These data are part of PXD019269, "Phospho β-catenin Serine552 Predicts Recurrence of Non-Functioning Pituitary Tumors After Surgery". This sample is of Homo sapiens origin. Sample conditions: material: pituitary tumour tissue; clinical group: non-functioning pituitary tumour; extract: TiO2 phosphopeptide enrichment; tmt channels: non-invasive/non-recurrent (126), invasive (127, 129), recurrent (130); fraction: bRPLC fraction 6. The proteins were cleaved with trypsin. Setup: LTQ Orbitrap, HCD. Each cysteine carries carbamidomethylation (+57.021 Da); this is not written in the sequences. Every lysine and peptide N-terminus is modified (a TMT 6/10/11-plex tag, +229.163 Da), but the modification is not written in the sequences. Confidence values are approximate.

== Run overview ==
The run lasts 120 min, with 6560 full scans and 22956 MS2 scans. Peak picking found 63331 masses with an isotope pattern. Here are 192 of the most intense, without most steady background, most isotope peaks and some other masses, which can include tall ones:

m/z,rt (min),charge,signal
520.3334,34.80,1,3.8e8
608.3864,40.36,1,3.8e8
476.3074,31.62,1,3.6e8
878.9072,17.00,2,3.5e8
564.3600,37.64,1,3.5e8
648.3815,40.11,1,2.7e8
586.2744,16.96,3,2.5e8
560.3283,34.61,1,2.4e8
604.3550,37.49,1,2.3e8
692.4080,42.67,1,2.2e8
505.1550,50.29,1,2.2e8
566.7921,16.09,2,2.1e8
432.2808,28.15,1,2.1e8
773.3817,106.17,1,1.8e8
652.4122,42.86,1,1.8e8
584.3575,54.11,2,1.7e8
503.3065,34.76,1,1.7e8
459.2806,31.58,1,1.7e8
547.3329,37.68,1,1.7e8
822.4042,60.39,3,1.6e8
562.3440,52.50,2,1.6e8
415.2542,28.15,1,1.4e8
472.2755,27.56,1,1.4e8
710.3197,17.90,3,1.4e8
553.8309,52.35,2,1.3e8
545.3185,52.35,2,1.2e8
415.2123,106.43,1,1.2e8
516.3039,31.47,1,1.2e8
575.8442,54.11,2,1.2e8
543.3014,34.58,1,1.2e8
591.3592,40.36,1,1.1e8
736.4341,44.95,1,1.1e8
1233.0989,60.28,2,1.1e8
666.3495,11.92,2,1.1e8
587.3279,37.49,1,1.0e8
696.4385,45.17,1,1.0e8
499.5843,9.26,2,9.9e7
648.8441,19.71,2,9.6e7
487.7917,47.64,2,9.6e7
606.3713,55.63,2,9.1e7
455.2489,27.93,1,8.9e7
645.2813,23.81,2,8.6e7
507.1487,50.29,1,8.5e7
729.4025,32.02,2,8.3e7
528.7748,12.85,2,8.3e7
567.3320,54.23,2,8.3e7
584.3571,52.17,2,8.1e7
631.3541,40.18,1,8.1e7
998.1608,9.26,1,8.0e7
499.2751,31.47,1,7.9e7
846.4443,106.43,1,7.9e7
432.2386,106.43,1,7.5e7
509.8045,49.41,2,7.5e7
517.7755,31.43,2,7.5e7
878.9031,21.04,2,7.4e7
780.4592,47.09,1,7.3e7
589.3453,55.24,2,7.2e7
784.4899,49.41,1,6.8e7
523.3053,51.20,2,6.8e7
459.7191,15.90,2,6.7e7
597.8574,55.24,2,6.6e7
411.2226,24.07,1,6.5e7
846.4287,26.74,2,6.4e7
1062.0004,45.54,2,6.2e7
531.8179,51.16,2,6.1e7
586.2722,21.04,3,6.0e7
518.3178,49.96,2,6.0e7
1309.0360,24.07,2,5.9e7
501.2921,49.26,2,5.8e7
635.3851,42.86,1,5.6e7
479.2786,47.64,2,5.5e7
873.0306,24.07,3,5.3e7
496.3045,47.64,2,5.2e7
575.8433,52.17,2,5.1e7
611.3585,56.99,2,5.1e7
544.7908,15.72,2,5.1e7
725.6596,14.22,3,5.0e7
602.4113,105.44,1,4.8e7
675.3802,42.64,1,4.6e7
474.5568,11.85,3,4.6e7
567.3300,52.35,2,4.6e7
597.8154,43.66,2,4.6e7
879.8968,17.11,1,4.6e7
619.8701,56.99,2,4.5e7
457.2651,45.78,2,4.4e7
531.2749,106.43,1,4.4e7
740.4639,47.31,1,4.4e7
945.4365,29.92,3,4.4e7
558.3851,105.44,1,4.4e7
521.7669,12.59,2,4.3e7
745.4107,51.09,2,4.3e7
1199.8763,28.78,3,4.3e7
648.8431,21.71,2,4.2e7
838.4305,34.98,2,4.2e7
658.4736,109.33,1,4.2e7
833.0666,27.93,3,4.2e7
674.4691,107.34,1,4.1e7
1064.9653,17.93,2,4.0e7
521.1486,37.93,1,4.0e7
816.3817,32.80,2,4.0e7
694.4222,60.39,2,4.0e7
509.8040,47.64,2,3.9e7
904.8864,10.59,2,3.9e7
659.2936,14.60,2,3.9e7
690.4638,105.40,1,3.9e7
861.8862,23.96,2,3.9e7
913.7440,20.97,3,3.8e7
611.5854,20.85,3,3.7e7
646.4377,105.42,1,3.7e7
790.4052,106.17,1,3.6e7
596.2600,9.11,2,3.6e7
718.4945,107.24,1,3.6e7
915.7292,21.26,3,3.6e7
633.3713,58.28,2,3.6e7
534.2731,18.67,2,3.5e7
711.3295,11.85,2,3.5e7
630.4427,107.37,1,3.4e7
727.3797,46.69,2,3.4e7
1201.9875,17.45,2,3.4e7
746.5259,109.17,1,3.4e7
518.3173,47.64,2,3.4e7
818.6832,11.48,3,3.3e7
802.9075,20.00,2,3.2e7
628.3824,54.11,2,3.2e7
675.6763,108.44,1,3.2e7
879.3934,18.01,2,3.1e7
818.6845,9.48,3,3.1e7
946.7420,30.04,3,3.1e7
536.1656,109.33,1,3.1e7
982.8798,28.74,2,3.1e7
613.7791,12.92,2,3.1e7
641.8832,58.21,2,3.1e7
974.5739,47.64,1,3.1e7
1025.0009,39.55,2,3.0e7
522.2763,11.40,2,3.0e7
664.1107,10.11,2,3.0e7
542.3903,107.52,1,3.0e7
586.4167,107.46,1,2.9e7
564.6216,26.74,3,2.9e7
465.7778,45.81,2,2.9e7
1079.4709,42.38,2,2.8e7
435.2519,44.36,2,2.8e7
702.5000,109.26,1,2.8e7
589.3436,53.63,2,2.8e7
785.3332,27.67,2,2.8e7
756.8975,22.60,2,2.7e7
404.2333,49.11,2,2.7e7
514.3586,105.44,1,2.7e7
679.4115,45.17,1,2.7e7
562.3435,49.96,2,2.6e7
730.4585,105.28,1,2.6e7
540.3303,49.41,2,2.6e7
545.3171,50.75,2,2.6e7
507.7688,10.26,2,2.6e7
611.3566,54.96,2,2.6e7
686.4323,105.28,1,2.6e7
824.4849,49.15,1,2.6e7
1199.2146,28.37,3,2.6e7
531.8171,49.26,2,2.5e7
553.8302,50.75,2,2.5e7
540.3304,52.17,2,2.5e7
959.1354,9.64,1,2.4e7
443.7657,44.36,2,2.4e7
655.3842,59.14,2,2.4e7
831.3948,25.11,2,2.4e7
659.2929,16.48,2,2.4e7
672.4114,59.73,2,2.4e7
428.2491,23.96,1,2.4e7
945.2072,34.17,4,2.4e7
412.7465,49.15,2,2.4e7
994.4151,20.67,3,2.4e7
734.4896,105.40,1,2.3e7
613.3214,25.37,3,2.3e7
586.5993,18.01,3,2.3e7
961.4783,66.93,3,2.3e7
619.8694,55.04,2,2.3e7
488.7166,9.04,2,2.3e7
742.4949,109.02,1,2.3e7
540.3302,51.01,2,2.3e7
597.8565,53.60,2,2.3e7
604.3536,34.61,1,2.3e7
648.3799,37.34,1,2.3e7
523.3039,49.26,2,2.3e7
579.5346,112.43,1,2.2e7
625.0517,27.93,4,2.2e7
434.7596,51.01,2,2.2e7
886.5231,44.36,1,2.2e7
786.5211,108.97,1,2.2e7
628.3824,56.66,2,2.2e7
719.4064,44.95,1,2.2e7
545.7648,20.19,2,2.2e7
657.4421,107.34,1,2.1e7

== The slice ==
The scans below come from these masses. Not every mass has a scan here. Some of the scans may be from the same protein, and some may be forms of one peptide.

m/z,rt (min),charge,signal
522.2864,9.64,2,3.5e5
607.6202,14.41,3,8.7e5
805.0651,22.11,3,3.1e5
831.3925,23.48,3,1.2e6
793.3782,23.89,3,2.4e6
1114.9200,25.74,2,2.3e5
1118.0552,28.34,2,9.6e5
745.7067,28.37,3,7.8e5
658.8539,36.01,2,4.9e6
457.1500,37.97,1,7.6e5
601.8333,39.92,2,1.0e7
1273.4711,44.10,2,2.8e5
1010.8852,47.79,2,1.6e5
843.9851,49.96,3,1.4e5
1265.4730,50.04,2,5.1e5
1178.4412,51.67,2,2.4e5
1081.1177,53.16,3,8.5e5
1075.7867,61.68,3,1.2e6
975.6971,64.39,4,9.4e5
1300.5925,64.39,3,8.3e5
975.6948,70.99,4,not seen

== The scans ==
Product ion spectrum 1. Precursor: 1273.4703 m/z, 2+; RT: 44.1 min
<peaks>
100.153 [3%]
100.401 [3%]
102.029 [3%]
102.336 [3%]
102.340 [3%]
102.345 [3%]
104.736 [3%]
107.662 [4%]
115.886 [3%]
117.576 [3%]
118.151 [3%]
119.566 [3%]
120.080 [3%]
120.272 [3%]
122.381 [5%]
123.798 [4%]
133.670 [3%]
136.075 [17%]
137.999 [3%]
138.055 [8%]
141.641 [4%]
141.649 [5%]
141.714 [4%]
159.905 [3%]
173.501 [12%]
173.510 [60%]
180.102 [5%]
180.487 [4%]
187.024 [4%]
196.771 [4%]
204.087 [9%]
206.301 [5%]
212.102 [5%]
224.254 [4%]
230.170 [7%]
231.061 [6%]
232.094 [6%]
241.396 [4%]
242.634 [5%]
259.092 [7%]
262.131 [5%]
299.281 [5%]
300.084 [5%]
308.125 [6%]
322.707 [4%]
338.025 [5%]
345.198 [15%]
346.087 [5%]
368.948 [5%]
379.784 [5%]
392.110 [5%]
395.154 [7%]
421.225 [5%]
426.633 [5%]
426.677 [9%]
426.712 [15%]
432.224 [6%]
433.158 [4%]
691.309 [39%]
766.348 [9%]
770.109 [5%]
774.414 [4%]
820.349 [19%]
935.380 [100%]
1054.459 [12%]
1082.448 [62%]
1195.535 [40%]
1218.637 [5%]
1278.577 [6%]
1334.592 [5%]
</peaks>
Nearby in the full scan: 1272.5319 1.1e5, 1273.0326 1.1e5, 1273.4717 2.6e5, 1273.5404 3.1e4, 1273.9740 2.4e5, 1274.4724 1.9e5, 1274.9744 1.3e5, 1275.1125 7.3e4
Peak identities: 345.20 -> b1; 432.22 -> b2; 691.31 -> b5; 820.35 -> b6; 935.38 -> b7; 1082.45 -> b8; 1195.54 -> b9; 232.09 -> y3-H2O; 395.15 -> y4-H2O; 1278.58 -> b10-CH4SO; 1054.46 -> a8; 231.06 -> int(DD); 308.13 -> int(YGS); 346.09 -> int(DDD); 392.11 -> int(M[Oxidation]ED); 120.08 -> imm(F); 136.08 -> imm(Y); 230.17 -> tag ion
Sequence: DSGSDEDFLM[Oxidation]EDDDDSDYGSS (fairly confident, 85%)
Source protein: Nuclear ubiquitous casein and cyclin-dependent kinase substrate 1 (NUCKS1, Q9H1E3)

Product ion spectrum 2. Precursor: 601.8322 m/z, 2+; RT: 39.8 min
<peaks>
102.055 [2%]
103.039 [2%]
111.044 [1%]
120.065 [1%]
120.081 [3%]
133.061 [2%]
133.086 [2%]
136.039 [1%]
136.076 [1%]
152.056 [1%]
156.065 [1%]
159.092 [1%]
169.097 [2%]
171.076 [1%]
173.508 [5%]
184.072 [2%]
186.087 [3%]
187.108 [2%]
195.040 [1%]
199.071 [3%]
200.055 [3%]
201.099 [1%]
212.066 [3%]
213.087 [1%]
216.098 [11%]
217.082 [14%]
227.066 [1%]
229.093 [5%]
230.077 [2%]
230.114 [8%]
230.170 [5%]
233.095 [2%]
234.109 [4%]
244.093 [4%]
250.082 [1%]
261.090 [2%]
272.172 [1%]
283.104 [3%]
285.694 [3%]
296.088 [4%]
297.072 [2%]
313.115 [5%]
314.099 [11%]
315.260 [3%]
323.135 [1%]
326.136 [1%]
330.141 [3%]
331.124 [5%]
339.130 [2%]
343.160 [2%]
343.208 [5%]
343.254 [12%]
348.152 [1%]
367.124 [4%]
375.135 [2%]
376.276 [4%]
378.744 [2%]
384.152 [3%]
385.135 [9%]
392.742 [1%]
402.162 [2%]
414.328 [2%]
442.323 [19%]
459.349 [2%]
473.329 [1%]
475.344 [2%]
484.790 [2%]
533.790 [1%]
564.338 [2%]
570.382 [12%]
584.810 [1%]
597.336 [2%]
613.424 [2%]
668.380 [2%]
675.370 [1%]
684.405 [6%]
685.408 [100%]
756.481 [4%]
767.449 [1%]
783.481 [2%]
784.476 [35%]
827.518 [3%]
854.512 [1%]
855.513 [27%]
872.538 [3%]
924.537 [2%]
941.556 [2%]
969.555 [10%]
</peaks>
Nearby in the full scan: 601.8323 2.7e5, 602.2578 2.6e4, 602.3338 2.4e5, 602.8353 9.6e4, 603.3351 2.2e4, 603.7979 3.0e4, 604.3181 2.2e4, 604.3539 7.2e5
Peak identities: 120.07 -> y1; 234.11 -> y2; 348.15 -> y3; 343.25 -> b1; 442.32 -> b2; 570.38 -> b3; 685.41 -> b4; 784.48 -> b5; 855.51 -> b6; 969.56 -> b7; 102.06 -> y1-H2O; 216.10 -> y2-H2O; 217.08 -> y2-NH3; 330.14 -> y3-H2O; 331.12 -> y3-NH3; 402.16 -> y4-NH3; 668.38 -> b4-NH3; 767.45 -> b5-NH3; 315.26 -> a1; 414.33 -> a2; 756.48 -> a5; 827.52 -> a6; 941.56 -> a7; 186.09 -> int(AN); 201.10 -> int(NN-CO); 229.09 -> int(NN); 244.09 -> int(QD); 343.16 -> int(VQD); 230.17 -> tag ion
Sequence: LVQDVANNT (confident, 99%)
Source protein: 60 kDa heat shock protein, mitochondrial (HSPD1, P10809)

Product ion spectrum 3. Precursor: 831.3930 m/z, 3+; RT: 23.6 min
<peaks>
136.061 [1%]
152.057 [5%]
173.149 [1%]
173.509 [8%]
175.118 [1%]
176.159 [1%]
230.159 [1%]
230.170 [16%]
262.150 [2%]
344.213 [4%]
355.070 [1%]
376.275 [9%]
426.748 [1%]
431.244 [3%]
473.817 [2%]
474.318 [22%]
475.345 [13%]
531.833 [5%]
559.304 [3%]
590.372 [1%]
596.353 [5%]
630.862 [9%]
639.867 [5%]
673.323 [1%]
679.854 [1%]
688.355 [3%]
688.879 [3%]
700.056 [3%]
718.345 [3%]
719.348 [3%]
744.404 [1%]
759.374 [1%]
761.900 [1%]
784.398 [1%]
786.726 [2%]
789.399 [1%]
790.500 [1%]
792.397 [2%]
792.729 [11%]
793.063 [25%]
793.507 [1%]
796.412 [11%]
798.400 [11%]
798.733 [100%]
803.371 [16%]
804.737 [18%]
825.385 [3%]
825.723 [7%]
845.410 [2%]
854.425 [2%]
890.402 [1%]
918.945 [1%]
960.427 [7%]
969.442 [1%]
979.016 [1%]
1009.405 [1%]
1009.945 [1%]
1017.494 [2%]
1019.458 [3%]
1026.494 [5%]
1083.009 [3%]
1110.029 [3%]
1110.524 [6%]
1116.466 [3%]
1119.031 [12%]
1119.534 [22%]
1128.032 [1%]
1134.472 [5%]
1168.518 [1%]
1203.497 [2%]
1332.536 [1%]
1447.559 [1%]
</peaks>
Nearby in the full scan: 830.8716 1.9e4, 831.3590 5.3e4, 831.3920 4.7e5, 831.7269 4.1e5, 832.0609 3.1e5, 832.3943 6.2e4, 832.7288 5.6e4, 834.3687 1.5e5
Peak identities: 376.28 -> y1; 475.35 -> y2; 590.37 -> y3; 474.32 -> y4 2+; 531.83 -> y5 2+; 596.35 -> y6 2+; 679.85 -> y7 2+; 845.41 -> y10 2+; 344.21 -> b1; 431.24 -> b2; 559.30 -> b3; 688.36 -> b4; 803.37 -> b5; 890.40 -> b6; 1019.46 -> b7; 1134.47 -> b8; 1009.41 -> b13 2+; 630.86 -> y7-H3PO4 2+; 796.41 -> y10-H3PO4 2+; 1116.47 -> b8-H2O; 1203.50 -> b9-H3PO4; 1332.54 -> b10-H3PO4; 1447.56 -> b11-H3PO4; 960.43 -> b13-H3PO4 2+; 798.73 -> parent-H3PO4 3+; 825.39 -> parent-H2O 3+; 825.72 -> parent-NH3 3+; 230.17 -> tag ion
Sequence: NSQEDSEDS[Phospho]EDKDVK (confident, 99%)
Source protein: Nuclear ubiquitous casein and cyclin-dependent kinase substrate 1 (NUCKS1, Q9H1E3)

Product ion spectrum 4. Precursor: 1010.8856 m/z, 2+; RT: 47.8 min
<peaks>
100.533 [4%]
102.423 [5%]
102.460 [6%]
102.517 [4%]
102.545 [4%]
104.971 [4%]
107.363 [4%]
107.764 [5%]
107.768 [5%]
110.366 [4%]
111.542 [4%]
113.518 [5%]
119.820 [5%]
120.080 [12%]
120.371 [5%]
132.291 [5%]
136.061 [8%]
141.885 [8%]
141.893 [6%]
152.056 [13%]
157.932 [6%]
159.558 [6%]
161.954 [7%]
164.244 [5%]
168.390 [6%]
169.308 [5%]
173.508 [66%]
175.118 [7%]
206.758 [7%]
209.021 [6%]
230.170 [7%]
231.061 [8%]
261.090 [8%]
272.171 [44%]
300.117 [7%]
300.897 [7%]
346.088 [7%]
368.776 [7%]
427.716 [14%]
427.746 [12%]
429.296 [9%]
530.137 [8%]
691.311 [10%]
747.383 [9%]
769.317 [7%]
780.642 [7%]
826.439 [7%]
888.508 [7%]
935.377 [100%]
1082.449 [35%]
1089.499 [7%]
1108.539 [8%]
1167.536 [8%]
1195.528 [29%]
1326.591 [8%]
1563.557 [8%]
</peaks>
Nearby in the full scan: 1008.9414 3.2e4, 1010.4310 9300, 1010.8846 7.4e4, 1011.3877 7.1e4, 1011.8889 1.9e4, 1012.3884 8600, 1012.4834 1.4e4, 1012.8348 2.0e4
Compared with scan 1, the neutral mass is about 525.17 Da lighter. Shared peaks include scan 1's b5, b7, b8 and b9.
Peak identities: 691.31 -> b5; 935.38 -> b7; 1082.45 -> b8; 1195.53 -> b9; 1326.59 -> b10; 1167.54 -> a9; 346.09 -> int(DDD); 120.08 -> imm(F); 230.17 -> tag ion
Sequence: DSGSDEDFLMEDDDDS (tentative, 60%)
Source protein: Nuclear ubiquitous casein and cyclin-dependent kinase substrate 1 (NUCKS1, Q9H1E3), if the peptide is right

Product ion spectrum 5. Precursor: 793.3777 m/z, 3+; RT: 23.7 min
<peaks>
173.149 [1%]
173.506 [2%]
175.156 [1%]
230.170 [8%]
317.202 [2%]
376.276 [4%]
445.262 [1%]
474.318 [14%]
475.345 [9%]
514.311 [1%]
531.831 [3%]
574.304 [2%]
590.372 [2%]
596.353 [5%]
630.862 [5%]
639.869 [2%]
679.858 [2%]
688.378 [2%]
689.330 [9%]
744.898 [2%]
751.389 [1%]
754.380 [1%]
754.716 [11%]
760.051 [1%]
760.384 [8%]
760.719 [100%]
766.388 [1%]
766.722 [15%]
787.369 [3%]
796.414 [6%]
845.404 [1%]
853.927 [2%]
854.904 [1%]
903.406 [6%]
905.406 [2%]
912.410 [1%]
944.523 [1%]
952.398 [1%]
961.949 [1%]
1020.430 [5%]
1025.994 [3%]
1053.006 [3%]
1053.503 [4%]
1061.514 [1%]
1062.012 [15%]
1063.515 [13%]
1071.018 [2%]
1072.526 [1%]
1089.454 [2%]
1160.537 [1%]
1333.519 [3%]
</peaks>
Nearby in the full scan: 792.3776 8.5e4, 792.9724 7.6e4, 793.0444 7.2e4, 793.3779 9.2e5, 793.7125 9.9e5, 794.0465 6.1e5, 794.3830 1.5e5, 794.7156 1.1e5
Against scan 3, this peptide measures about 114.05 Da lighter. Recurring here: that scan's y1, y2, y3, y4 2+, y5 2+, y6 2+, y7 2+ and y10 2+. Moved by the same mass: scan 3's b2 to 317.20 (b1 here), b3 to 445.26 (b2 here), b4 to 574.30 (b3 here), b5 to 689.33 (b4 here), b7 to 905.41 (b6 here).
Peak identities: 376.28 -> y1; 475.35 -> y2; 590.37 -> y3; 474.32 -> y4 2+; 531.83 -> y5 2+; 596.35 -> y6 2+; 679.86 -> y7 2+; 845.40 -> y10 2+; 317.20 -> b1; 445.26 -> b2; 574.30 -> b3; 689.33 -> b4; 905.41 -> b6; 1020.43 -> b7; 952.40 -> b12 2+; 630.86 -> y7-H3PO4 2+; 688.38 -> y8-H3PO4 2+; 796.41 -> y10-H3PO4 2+; 853.93 -> y11-H3PO4 2+; 1089.45 -> b8-H3PO4; 1333.52 -> b10-H3PO4; 903.41 -> b12-H3PO4 2+; 760.72 -> parent-H3PO4 3+; 787.37 -> parent-H2O 3+; 230.17 -> tag ion
Sequence: SQEDSEDS[Phospho]EDKDVK (confident, 99%)
Source protein: Nuclear ubiquitous casein and cyclin-dependent kinase substrate 1 (NUCKS1, Q9H1E3)

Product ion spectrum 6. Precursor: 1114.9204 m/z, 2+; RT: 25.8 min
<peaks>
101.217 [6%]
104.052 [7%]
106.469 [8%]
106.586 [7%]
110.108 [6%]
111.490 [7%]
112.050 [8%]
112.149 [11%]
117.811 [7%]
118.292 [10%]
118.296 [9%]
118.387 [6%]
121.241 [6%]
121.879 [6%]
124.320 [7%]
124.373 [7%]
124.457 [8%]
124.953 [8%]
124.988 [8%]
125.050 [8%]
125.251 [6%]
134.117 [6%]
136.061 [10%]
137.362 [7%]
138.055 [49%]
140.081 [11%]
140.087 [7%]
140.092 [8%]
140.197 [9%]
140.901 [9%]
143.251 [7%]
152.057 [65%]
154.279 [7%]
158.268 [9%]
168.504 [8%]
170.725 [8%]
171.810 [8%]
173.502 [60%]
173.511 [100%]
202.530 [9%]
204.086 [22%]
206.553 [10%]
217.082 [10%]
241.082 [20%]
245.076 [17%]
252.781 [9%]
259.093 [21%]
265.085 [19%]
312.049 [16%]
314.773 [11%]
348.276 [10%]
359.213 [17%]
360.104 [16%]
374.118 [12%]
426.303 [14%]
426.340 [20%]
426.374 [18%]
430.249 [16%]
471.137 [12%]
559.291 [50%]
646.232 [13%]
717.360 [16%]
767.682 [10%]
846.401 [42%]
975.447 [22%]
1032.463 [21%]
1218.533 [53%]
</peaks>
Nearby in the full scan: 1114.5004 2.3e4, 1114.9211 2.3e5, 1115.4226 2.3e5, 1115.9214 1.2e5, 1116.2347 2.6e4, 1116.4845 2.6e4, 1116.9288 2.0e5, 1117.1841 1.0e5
Peak identities: 265.09 -> y2; 359.21 -> b1; 430.25 -> b2; 559.29 -> b3; 717.36 -> b5; 846.40 -> b6; 975.45 -> b7; 1032.46 -> b8; 1218.53 -> b10; 360.10 -> int(EDD); 374.12 -> int(EED); 104.05 -> imm(M)
Sequence: EAEGTEEGGEEEDDEEMD (confident, 99%)
Source protein: Neurosecretory protein VGF (VGF, O15240)

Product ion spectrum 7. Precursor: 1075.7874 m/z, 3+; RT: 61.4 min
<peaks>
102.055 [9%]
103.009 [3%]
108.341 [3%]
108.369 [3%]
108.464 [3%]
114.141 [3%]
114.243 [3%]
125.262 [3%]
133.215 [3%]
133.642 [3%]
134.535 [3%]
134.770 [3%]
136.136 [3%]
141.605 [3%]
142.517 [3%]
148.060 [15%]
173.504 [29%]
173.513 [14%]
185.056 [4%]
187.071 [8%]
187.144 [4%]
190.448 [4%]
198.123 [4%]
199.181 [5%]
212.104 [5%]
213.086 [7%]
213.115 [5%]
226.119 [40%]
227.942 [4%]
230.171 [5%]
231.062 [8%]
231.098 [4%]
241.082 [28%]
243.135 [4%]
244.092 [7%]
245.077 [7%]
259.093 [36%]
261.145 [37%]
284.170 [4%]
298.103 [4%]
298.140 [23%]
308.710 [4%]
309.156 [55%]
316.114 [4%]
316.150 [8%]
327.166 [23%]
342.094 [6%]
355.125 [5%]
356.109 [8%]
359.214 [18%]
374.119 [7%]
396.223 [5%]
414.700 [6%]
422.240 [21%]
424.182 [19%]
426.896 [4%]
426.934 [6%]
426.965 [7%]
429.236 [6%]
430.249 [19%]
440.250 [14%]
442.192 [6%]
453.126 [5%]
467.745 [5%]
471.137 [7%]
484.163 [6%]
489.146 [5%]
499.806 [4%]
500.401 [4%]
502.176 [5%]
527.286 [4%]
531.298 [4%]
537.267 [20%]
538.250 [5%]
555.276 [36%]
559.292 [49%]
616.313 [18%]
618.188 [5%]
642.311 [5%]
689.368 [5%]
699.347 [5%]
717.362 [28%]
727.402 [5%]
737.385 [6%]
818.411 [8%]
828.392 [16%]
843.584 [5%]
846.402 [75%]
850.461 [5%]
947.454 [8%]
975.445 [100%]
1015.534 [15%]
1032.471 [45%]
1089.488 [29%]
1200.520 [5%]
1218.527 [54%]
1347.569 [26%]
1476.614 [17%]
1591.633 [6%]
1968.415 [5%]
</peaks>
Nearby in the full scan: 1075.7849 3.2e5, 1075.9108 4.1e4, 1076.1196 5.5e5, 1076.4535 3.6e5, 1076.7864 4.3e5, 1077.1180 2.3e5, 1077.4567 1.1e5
Against scan 6, this peptide measures about 996.51 Da heavier. Recurring here: that scan's b1, b2, b3, b5, b6, b7, b8 and b10.
Peak identities: 148.06 -> y1; 261.15 -> y2; 689.37 -> y6; 1015.53 -> y9; 359.21 -> b1; 430.25 -> b2; 559.29 -> b3; 616.31 -> b4; 717.36 -> b5; 846.40 -> b6; 975.45 -> b7; 1032.47 -> b8; 1089.49 -> b9; 1218.53 -> b10; 1347.57 -> b11; 1476.61 -> b12; 1591.63 -> b13; 243.14 -> y2-H2O; 699.35 -> b5-H2O; 828.39 -> b6-H2O; 1200.52 -> b10-H2O; 531.30 -> a3; 818.41 -> a6; 947.45 -> a7; 187.07 -> int(EG); 198.12 -> int(PQ-CO); 213.09 -> int(DP); 226.12 -> int(PQ); 231.06 -> int(DD); 231.10 -> int(TE); 241.08 -> int(EE-H2O); 244.09 -> int(EGG); 245.08 -> int(ED); 259.09 -> int(EE); 298.10 -> int(EEG-H2O); 298.14 -> int(IDS-H2O); 309.16 -> int(PQT-H2O); 316.11 -> int(EEG); 316.15 -> int(IDS); 327.17 -> int(PQT); 356.11 -> int(EED-H2O); 374.12 -> int(EED); 429.24 -> int(IDSL); 440.25 -> int(PQTI); 442.19 -> int(DPQT); 489.15 -> int(EEDD); 555.28 -> int(PQTID); 642.31 -> int(PQTIDS); 102.06 -> imm(E); 230.17 -> tag ion
Sequence: EAEGTEEGGEEEDDEEMDPQTIDSLIE (confident, 99%)
Source protein: Neurosecretory protein VGF (VGF, O15240)

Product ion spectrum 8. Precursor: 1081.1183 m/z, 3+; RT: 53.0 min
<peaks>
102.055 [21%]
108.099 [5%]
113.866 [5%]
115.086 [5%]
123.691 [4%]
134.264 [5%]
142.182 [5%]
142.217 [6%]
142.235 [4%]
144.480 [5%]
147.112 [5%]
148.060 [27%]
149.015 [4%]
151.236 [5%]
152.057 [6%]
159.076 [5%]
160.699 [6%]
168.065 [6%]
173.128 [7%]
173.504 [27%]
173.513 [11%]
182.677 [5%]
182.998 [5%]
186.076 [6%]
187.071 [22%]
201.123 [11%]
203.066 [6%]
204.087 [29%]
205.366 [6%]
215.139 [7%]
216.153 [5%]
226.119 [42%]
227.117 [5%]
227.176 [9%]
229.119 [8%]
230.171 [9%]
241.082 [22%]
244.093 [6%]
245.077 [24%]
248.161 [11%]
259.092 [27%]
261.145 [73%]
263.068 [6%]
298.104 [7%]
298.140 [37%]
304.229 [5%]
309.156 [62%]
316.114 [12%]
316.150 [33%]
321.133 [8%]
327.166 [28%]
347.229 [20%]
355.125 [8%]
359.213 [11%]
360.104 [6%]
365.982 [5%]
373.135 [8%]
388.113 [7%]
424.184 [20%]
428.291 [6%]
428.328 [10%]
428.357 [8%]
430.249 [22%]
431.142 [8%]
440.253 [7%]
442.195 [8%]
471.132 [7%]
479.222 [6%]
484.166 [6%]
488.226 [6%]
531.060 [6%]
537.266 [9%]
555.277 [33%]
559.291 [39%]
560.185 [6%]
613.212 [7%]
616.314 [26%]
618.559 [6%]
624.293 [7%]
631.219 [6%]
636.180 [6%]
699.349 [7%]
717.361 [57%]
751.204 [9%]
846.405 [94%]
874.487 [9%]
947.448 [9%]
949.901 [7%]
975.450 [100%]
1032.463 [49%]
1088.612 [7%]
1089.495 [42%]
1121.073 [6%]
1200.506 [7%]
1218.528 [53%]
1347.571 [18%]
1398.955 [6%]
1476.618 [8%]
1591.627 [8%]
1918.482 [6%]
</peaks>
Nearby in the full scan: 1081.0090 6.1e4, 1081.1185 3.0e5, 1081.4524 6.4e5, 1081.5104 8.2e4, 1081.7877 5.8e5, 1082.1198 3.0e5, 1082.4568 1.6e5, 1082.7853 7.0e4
Against scan 7, the neutral mass is about 15.99 Da heavier. Recurring here: that scan's b8, b9, b10, b11, b12, b13, y1 and y2.
Peak identities: 148.06 -> y1; 261.15 -> y2; 359.21 -> b1; 430.25 -> b2; 559.29 -> b3; 616.31 -> b4; 717.36 -> b5; 846.41 -> b6; 975.45 -> b7; 1032.46 -> b8; 1089.50 -> b9; 1218.53 -> b10; 1347.57 -> b11; 1476.62 -> b12; 1591.63 -> b13; 699.35 -> b5-H2O; 947.45 -> a7; 159.08 -> int(GT); 173.13 -> int(SL-CO); 187.07 -> int(EG); 201.12 -> int(SL); 203.07 -> int(DS); 215.14 -> int(TI); 226.12 -> int(PQ); 227.18 -> int(LI); 229.12 -> int(ID); 241.08 -> int(EE-H2O); 244.09 -> int(EGG); 245.08 -> int(ED); 259.09 -> int(EE); 263.07 -> int(M[Oxidation]D); 298.10 -> int(EEG-H2O); 298.14 -> int(IDS-H2O); 309.16 -> int(PQT-H2O); 316.11 -> int(EEG); 316.15 -> int(IDS); 327.17 -> int(PQT); 360.10 -> int(EDD); 373.14 -> int(EEGG); 440.25 -> int(PQTI); 442.20 -> int(DPQT); 555.28 -> int(PQTID); 102.06 -> imm(E); 230.17 -> tag ion
Sequence: EAEGTEEGGEEEDDEEM[Oxidation]DPQTIDSLIE (leaning, 80%); or EAEGTEEGGEEEDDEEMDP[Oxidation]QTIDSLIE (doubtful, 20%)
The fragments leave the site open.
Source protein: Neurosecretory protein VGF (VGF, O15240)

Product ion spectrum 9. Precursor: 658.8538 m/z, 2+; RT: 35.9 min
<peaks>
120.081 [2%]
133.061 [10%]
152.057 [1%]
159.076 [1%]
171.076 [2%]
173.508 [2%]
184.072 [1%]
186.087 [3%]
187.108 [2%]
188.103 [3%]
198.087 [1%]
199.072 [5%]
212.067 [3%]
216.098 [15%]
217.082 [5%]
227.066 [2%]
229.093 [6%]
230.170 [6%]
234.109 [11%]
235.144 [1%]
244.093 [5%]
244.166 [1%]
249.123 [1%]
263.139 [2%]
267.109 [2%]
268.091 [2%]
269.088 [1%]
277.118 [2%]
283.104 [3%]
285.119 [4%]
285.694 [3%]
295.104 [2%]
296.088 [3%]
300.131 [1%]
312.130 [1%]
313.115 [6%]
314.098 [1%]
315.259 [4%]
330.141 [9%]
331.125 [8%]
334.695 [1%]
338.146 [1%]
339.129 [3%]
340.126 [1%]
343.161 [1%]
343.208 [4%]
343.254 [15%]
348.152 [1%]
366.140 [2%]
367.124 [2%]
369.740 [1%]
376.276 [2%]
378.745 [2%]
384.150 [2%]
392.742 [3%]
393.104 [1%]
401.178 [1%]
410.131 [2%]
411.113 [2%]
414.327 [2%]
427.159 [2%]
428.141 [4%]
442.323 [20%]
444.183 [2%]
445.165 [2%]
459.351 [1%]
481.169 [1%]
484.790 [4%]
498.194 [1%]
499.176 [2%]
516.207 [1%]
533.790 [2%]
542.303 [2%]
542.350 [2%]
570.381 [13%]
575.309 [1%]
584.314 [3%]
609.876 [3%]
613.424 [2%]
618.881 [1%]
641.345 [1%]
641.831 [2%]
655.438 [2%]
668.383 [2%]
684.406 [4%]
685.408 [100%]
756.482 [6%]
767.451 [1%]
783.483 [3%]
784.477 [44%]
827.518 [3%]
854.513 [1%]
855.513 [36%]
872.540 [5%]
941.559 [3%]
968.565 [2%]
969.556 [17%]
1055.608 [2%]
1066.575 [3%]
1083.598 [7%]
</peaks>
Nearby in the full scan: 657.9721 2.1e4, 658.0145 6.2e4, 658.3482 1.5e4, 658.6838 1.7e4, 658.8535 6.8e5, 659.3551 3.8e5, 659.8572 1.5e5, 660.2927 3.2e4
Against scan 2, this peptide measures about 114.04 Da heavier. Shared peaks include scan 2's b1, b2, b3, b4, b5, b6 and b7. Shifted by that mass: scan 2's y1 to 234.11 (y2 here), y2 to 348.15 (y3 here).
Peak identities: 133.06 -> y1; 234.11 -> y2; 348.15 -> y3; 343.25 -> b1; 442.32 -> b2; 570.38 -> b3; 685.41 -> b4; 784.48 -> b5; 855.51 -> b6; 969.56 -> b7; 1083.60 -> b8; 216.10 -> y2-H2O; 217.08 -> y2-NH3; 330.14 -> y3-H2O; 331.13 -> y3-NH3; 444.18 -> y4-H2O; 445.17 -> y4-NH3; 516.21 -> y5-NH3; 668.38 -> b4-NH3; 767.45 -> b5-NH3; 1066.58 -> b8-NH3; 315.26 -> a1; 414.33 -> a2; 756.48 -> a5; 827.52 -> a6; 941.56 -> a7; 1055.61 -> a8; 186.09 -> int(AN); 229.09 -> int(NN); 244.09 -> int(QD); 300.13 -> int(ANN); 343.16 -> int(VQD); 401.18 -> int(ANNT); 230.17 -> tag ion
Sequence: LVQDVANNTN (confident, 99%)
Source protein: 60 kDa heat shock protein, mitochondrial (HSPD1, P10809)

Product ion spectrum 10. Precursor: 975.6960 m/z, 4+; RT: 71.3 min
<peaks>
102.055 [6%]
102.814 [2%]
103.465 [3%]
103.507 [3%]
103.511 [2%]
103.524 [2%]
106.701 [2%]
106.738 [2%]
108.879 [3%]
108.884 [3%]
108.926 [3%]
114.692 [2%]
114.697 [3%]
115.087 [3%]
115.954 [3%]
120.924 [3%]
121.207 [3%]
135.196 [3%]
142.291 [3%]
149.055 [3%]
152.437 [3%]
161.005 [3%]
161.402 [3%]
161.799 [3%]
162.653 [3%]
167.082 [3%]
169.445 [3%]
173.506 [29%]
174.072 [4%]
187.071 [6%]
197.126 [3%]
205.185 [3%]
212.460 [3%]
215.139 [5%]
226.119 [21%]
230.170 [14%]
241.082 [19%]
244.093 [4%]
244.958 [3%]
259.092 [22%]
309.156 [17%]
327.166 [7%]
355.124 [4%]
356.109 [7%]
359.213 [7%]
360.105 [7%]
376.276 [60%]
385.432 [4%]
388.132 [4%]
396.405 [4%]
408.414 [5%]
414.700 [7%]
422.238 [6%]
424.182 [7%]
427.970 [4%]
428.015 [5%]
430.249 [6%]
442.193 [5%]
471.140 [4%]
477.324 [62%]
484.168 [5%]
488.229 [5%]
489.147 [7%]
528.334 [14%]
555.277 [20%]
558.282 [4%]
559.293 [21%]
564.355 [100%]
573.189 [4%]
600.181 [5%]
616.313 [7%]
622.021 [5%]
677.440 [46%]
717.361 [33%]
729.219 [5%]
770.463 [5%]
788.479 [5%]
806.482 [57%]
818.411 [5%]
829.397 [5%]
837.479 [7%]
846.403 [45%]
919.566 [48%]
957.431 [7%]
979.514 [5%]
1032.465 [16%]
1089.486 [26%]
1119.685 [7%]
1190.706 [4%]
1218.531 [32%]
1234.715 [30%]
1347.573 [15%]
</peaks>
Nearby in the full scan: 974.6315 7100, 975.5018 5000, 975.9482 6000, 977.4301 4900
Relative to scan 7, the neutral mass is about 674.41 Da heavier. The peaks in common include scan 7's b3, b4, b5, b6, b8, b9, b10 and b11.
Peak identities: 376.28 -> y1; 477.32 -> y2; 564.36 -> y3; 677.44 -> y4; 806.48 -> y5; 919.57 -> y6; 1119.69 -> y8; 1234.72 -> y9; 837.48 -> y13 2+; 359.21 -> b1; 430.25 -> b2; 559.29 -> b3; 616.31 -> b4; 717.36 -> b5; 846.40 -> b6; 1032.47 -> b8; 1089.49 -> b9; 1218.53 -> b10; 1347.57 -> b11; 957.43 -> b7-H2O; 818.41 -> a6; 187.07 -> int(EG); 215.14 -> int(TI); 226.12 -> int(PQ); 241.08 -> int(EE-H2O); 244.09 -> int(EGG); 259.09 -> int(EE); 309.16 -> int(PQT-H2O); 327.17 -> int(PQT); 360.11 -> int(EDD); 388.13 -> int(EEE); 442.19 -> int(DPQT); 489.15 -> int(EEDD); 555.28 -> int(PQTID); 102.06 -> imm(E); 230.17 -> tag ion
Sequence: EAEGTEEGGEEEDDEEM[Oxidation]DPQTIDSLIELSTK (confident, 99%)
Source protein: Neurosecretory protein VGF (VGF, O15240)

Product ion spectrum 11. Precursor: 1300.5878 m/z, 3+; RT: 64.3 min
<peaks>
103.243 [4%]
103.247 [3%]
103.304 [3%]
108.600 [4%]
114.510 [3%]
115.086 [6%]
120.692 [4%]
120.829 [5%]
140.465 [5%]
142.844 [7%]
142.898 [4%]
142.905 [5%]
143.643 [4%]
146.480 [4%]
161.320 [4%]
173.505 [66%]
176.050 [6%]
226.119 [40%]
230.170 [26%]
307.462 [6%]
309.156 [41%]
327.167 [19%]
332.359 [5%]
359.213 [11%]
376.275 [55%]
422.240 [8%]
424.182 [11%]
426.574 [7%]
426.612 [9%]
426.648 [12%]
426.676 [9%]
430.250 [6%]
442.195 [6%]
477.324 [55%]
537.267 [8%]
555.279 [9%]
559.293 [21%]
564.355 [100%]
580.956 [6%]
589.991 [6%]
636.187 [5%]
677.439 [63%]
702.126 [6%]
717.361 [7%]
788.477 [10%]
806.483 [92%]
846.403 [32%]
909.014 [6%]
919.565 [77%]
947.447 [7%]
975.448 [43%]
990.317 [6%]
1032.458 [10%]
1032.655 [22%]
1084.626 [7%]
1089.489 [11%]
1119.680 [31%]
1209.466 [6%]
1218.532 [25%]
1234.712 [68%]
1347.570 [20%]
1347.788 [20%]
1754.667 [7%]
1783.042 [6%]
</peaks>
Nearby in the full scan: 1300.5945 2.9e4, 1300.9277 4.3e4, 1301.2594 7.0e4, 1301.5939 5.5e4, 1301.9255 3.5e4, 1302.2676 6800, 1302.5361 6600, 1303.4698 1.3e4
The same neutral mass as scan 10, in a different charge state, but 7 min earlier. Recurring here: that scan's y1, y2, y3, y4, y5, y6, y8 and y9.
Peak identities: 376.28 -> y1; 477.32 -> y2; 564.36 -> y3; 677.44 -> y4; 806.48 -> y5; 919.57 -> y6; 1032.66 -> y7; 1119.68 -> y8; 1234.71 -> y9; 1347.79 -> y10; 359.21 -> b1; 430.25 -> b2; 559.29 -> b3; 717.36 -> b5; 846.40 -> b6; 975.45 -> b7; 1032.46 -> b8; 1089.49 -> b9; 1218.53 -> b10; 1347.57 -> b11; 788.48 -> y5-H2O; 947.45 -> a7; 226.12 -> int(PQ); 309.16 -> int(PQT-H2O); 327.17 -> int(PQT); 442.20 -> int(DPQT); 555.28 -> int(PQTID); 230.17 -> tag ion
Sequence: EAEGTEEGGEEEDDEEM[Oxidation]DPQTIDSLIELSTK (confident, 99%)
Source protein: Neurosecretory protein VGF (VGF, O15240)

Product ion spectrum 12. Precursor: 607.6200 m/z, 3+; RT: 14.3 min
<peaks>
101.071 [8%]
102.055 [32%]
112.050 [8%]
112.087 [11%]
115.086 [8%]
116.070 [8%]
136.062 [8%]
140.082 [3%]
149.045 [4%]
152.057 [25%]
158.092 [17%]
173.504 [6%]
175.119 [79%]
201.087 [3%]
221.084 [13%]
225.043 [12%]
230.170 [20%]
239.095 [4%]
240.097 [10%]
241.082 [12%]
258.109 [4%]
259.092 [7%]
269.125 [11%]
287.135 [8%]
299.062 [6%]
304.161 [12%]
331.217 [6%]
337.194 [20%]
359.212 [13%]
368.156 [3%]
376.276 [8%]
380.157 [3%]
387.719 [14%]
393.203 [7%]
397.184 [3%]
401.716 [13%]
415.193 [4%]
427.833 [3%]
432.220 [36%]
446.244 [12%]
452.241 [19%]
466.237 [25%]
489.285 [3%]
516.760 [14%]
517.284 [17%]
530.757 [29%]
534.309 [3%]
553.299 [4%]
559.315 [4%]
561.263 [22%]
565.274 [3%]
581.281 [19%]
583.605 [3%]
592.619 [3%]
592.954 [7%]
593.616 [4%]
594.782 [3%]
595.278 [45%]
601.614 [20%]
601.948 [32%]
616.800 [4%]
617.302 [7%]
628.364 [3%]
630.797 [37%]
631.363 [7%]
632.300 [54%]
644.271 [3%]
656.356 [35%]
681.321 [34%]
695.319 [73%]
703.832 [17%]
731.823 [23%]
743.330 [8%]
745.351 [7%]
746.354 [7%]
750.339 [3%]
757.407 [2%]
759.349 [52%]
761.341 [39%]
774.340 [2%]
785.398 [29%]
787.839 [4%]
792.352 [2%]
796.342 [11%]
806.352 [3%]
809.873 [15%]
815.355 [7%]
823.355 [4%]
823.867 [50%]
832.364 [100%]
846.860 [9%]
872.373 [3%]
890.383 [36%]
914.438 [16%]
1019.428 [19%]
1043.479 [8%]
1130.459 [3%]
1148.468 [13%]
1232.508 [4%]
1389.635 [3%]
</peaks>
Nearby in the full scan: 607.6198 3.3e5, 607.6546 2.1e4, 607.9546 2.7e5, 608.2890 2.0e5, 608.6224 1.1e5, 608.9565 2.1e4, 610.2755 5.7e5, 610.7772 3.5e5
Peak identities: 175.12 -> y1; 304.16 -> y2; 432.22 -> y3; 561.26 -> y4; 632.30 -> y5; 761.34 -> y6; 890.38 -> y7; 1019.43 -> y8; 1148.47 -> y9; 731.82 -> y12 2+; 359.21 -> b1; 446.24 -> b2; 517.28 -> b3; 337.19 -> b4 2+; 401.72 -> b5 2+; 466.24 -> b6 2+; 530.76 -> b7 2+; 595.28 -> b8 2+; 630.80 -> b9 2+; 1389.64 -> b10; 695.32 -> b10 2+; 759.35 -> b11 2+; 823.87 -> b12 2+; 158.09 -> y1-NH3; 287.14 -> y2-NH3; 415.19 -> y3-NH3; 743.33 -> y6-H2O; 872.37 -> y7-H2O; 1130.46 -> y9-H2O; 644.27 -> y10-NH3 2+; 656.36 -> b4-NH3; 785.40 -> b5-NH3; 393.20 -> b5-NH3 2+; 914.44 -> b6-NH3; 1043.48 -> b7-NH3; 750.34 -> b11-H2O 2+; 815.36 -> b12-NH3 2+; 331.22 -> a1; 489.29 -> a3; 601.61 -> parent-H2O 3+; 601.95 -> parent-NH3 3+; 201.09 -> int(EA); 240.10 -> int(EQ-H2O); 241.08 -> int(EE-H2O); 258.11 -> int(EQ); 259.09 -> int(EE); 101.07 -> imm(Q); 102.06 -> imm(E); 112.09 -> imm(R-NH3); 230.17 -> tag ion
Sequence: ESAREEEEAEQER (confident, 99%)
Source protein: Neurosecretory protein VGF (VGF, O15240)

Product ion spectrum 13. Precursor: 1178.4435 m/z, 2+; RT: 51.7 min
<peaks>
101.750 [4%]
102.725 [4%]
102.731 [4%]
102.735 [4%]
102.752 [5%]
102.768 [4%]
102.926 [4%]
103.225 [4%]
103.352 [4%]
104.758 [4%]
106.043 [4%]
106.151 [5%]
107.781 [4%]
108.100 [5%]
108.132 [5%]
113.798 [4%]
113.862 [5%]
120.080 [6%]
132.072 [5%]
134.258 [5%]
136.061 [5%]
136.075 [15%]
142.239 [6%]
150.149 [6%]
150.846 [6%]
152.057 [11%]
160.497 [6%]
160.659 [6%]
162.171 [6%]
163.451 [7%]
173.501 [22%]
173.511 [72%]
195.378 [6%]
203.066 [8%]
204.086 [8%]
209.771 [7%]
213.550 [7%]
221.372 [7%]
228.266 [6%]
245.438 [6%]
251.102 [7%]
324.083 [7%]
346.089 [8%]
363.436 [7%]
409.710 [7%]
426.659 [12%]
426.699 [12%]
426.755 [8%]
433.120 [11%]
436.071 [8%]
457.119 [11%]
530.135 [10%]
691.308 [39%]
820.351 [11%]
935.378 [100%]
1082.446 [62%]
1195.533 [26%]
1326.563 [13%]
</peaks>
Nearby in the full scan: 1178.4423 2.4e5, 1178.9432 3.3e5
Relative to scan 1, this peptide measures about 190.05 Da lighter. Shared peaks include scan 1's b5, b6, b7, b8 and b9.
Peak identities: 691.31 -> b5; 820.35 -> b6; 935.38 -> b7; 1082.45 -> b8; 1195.53 -> b9; 1326.56 -> b10; 203.07 -> int(SD); 346.09 -> int(DDD); 433.12 -> int(DDDS); 120.08 -> imm(F); 136.08 -> imm(Y)
Sequence: DSGSDEDFLMEDDDDSDYG (leaning, 75%)
Source protein: Nuclear ubiquitous casein and cyclin-dependent kinase substrate 1 (NUCKS1, Q9H1E3), if the peptide is right

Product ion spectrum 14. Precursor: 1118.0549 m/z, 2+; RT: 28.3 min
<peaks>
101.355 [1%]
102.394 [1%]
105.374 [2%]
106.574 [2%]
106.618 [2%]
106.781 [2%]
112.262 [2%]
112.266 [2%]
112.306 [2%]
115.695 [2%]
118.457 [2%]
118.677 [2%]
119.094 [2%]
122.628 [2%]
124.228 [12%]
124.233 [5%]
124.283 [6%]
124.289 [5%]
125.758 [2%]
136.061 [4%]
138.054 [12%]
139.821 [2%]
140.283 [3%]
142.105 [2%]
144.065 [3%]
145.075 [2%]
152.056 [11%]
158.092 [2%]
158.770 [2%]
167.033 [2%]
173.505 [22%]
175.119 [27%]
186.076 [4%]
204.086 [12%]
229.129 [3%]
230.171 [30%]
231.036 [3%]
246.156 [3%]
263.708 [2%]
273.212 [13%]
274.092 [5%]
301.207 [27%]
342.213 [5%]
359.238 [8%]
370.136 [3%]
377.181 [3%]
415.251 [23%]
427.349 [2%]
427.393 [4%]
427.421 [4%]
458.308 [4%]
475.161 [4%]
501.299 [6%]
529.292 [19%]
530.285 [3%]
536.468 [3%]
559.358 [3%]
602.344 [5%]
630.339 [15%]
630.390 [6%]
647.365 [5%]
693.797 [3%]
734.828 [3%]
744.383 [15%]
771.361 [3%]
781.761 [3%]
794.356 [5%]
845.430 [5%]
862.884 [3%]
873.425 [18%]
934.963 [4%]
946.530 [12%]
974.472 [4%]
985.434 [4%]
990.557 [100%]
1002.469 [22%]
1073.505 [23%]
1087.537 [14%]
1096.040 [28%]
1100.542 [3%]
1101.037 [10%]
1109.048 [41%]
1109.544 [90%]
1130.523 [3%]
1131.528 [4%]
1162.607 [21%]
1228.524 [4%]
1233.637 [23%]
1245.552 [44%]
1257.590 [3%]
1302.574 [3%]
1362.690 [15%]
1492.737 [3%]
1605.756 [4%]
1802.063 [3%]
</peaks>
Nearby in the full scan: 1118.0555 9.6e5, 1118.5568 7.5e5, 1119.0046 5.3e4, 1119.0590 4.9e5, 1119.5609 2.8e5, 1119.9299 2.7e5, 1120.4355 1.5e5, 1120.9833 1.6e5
Peak identities: 175.12 -> y1; 246.16 -> y2; 359.24 -> y3; 458.31 -> y4; 559.36 -> y5; 630.39 -> y6; 990.56 -> y10; 1162.61 -> y12; 1233.64 -> y13; 1362.69 -> y14; 1605.76 -> y16; 301.21 -> b1; 415.25 -> b2; 529.29 -> b3; 630.34 -> b4; 744.38 -> b5; 873.43 -> b6; 1002.47 -> b7; 1073.51 -> b8; 1130.52 -> b9; 1245.55 -> b10; 1302.57 -> b11; 158.09 -> y1-NH3; 229.13 -> y2-NH3; 342.21 -> y3-NH3; 985.43 -> b7-NH3; 1228.52 -> b10-NH3; 273.21 -> a1; 501.30 -> a3; 602.34 -> a4; 845.43 -> a6; 974.47 -> a7; 1109.05 -> parent-H2O 2+; 1109.54 -> parent-NH3 2+; 230.17 -> tag ion; 1131.53 -> b9 isotope
Sequence: ANNTNEEAGDGTTTATVLAR (confident, 99%)
Source protein: 60 kDa heat shock protein, mitochondrial (HSPD1, P10809)

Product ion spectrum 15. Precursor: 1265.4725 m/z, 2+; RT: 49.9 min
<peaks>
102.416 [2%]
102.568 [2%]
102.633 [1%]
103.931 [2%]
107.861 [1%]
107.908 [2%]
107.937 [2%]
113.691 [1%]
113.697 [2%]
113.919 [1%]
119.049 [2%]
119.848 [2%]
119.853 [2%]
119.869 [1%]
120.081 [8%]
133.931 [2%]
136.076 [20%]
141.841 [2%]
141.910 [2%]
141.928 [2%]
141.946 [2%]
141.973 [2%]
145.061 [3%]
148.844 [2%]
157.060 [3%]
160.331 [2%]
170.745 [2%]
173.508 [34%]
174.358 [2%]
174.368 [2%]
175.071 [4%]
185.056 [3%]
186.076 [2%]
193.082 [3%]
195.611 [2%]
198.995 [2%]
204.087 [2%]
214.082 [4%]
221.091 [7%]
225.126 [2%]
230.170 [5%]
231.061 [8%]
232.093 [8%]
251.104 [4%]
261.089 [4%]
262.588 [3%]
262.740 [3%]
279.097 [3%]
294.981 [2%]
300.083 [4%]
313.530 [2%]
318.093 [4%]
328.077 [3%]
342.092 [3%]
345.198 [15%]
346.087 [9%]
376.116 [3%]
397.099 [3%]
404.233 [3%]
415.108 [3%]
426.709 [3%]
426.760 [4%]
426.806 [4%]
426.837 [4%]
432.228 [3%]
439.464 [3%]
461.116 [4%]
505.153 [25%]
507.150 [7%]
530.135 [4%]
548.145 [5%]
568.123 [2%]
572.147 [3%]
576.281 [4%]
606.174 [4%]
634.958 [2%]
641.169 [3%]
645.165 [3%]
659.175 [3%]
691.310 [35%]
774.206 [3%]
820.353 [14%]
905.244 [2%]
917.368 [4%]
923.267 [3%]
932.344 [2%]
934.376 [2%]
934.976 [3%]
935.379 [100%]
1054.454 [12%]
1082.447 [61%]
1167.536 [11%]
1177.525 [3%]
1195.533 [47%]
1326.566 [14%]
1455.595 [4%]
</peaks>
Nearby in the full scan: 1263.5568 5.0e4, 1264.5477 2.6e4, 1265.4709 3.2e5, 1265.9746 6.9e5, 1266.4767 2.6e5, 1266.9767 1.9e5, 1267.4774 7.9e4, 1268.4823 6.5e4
Compared with scan 1, the neutral mass is about 16.00 Da lighter. The peaks in common include that scan's b1, b2, b5, b6, b7, b8 and b9.
Peak identities: 193.08 -> y2; 345.20 -> b1; 432.23 -> b2; 576.28 -> b4; 691.31 -> b5; 820.35 -> b6; 935.38 -> b7; 1082.45 -> b8; 1195.53 -> b9; 1326.57 -> b10; 175.07 -> y2-H2O; 232.09 -> y3-H2O; 917.37 -> b7-H2O; 1177.53 -> b9-H2O; 404.23 -> a2; 1054.45 -> a8; 1167.54 -> a9; 145.06 -> int(SG); 221.09 -> int(YG); 231.06 -> int(DD); 251.10 -> int(DY-CO); 261.09 -> int(ME); 279.10 -> int(DY); 300.08 -> int(DDS-H2O); 318.09 -> int(DDS); 346.09 -> int(DDD); 376.12 -> int(MED); 461.12 -> int(DDDD); 120.08 -> imm(F); 136.08 -> imm(Y); 230.17 -> tag ion
Sequence: DSGSDEDFLMEDDDDSDYGSS (confident, 99%)
Source protein: Nuclear ubiquitous casein and cyclin-dependent kinase substrate 1 (NUCKS1, Q9H1E3)

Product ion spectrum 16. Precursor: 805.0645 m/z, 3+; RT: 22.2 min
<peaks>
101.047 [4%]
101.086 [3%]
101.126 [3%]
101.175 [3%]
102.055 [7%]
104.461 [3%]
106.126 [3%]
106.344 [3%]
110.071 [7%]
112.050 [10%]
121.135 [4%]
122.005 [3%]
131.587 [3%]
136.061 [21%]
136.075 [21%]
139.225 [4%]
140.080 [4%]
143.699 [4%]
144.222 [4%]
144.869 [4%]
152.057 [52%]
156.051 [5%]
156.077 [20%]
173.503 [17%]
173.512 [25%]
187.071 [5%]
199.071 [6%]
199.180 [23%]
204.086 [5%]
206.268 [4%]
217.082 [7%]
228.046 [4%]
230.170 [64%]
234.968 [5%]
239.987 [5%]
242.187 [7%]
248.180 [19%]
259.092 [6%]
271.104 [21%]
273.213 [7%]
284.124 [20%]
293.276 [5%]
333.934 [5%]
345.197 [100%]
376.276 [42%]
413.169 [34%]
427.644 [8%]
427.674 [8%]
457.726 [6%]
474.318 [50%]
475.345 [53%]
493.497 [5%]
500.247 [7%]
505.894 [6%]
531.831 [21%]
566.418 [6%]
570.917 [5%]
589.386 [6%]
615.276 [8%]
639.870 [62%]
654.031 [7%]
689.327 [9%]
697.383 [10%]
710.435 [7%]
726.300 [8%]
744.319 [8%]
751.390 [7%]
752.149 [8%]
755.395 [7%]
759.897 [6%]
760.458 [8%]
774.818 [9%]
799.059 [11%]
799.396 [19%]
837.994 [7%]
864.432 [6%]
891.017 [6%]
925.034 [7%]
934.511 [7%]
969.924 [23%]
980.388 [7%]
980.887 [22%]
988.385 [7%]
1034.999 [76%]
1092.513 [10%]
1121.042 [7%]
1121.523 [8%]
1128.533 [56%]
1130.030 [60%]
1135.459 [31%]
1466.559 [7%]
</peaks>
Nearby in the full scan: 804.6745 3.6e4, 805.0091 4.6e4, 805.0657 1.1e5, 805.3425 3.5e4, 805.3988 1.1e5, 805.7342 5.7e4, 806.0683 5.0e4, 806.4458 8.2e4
Relative to scan 3, the neutral mass is about 78.99 Da lighter. Shared peaks include that scan's y1, y2, y4 2+ and y5 2+. Moved by the same mass, divided by the ion's charge: that scan's b13 2+ to 969.92.
Peak identities: 376.28 -> y1; 475.35 -> y2; 474.32 -> y4 2+; 531.83 -> y5 2+; 639.87 -> y7 2+; 697.38 -> y8 2+; 1035.00 -> y14 2+; 345.20 -> b1; 689.33 -> b4; 1135.46 -> b8; 1466.56 -> b11; 969.92 -> b13 2+; 799.06 -> parent-H2O 3+; 799.40 -> parent-NH3 3+; 102.06 -> imm(E); 230.17 -> tag ion
Sequence: N[Deamidated]SQEDSEDSEDKDVK (confident, 99%)
Source protein: Nuclear ubiquitous casein and cyclin-dependent kinase substrate 1 (NUCKS1, Q9H1E3)

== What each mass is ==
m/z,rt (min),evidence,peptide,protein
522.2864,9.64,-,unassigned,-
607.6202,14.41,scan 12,ESAREEEEAEQER,VGF
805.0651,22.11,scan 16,N[Deamidated]SQEDSEDSEDKDVK,NUCKS1
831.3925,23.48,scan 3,NSQEDSEDS[Phospho]EDKDVK,NUCKS1
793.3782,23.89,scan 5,SQEDSEDS[Phospho]EDKDVK,NUCKS1
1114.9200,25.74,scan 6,EAEGTEEGGEEEDDEEMD,VGF
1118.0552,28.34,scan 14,ANNTNEEAGDGTTTATVLAR,HSPD1
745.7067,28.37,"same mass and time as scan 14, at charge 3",ANNTNEEAGDGTTTATVLAR,HSPD1
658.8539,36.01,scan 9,LVQDVANNTN,HSPD1
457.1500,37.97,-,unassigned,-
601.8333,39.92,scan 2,LVQDVANNT,HSPD1
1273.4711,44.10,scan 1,DSGSDEDFLM[Oxidation]EDDDDSDYGSS,NUCKS1
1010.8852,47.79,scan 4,DSGSDEDFLMEDDDDS (uncertain),"NUCKS1, if the peptide is right"
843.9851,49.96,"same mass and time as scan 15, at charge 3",DSGSDEDFLMEDDDDSDYGSS,NUCKS1
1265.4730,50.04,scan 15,DSGSDEDFLMEDDDDSDYGSS,NUCKS1
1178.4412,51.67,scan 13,DSGSDEDFLMEDDDDSDYG (uncertain),"NUCKS1, if the peptide is right"
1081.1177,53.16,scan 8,EAEGTEEGGEEEDDEEM[Oxidation]DPQTIDSLIE (site uncertain),VGF
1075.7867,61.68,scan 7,EAEGTEEGGEEEDDEEMDPQTIDSLIE,VGF
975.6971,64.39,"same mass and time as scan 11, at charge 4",EAEGTEEGGEEEDDEEM[Oxidation]DPQTIDSLIELSTK,VGF
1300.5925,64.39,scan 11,EAEGTEEGGEEEDDEEM[Oxidation]DPQTIDSLIELSTK,VGF
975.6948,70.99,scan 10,EAEGTEEGGEEEDDEEM[Oxidation]DPQTIDSLIELSTK,VGF

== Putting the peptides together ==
- Scans 1, 3, 5, 15 and 16: 3 peptides of Nuclear ubiquitous casein and cyclin-dependent kinase substrate 1 (NUCKS1, Q9H1E3). These scans cover residues 53-67 and 129-149 of its 243 residues. Scans 4 and 13 may belong here too.
- Scans 2, 9 and 14: 3 peptides of 60 kDa heat shock protein, mitochondrial (HSPD1, P10809). These scans cover residues 97-121 of its 573 residues.
- Scans 6, 7, 8, 10, 11 and 12: 4 peptides of Neurosecretory protein VGF (VGF, O15240). These scans cover residues 359-371 and 431-461 of its 615 residues.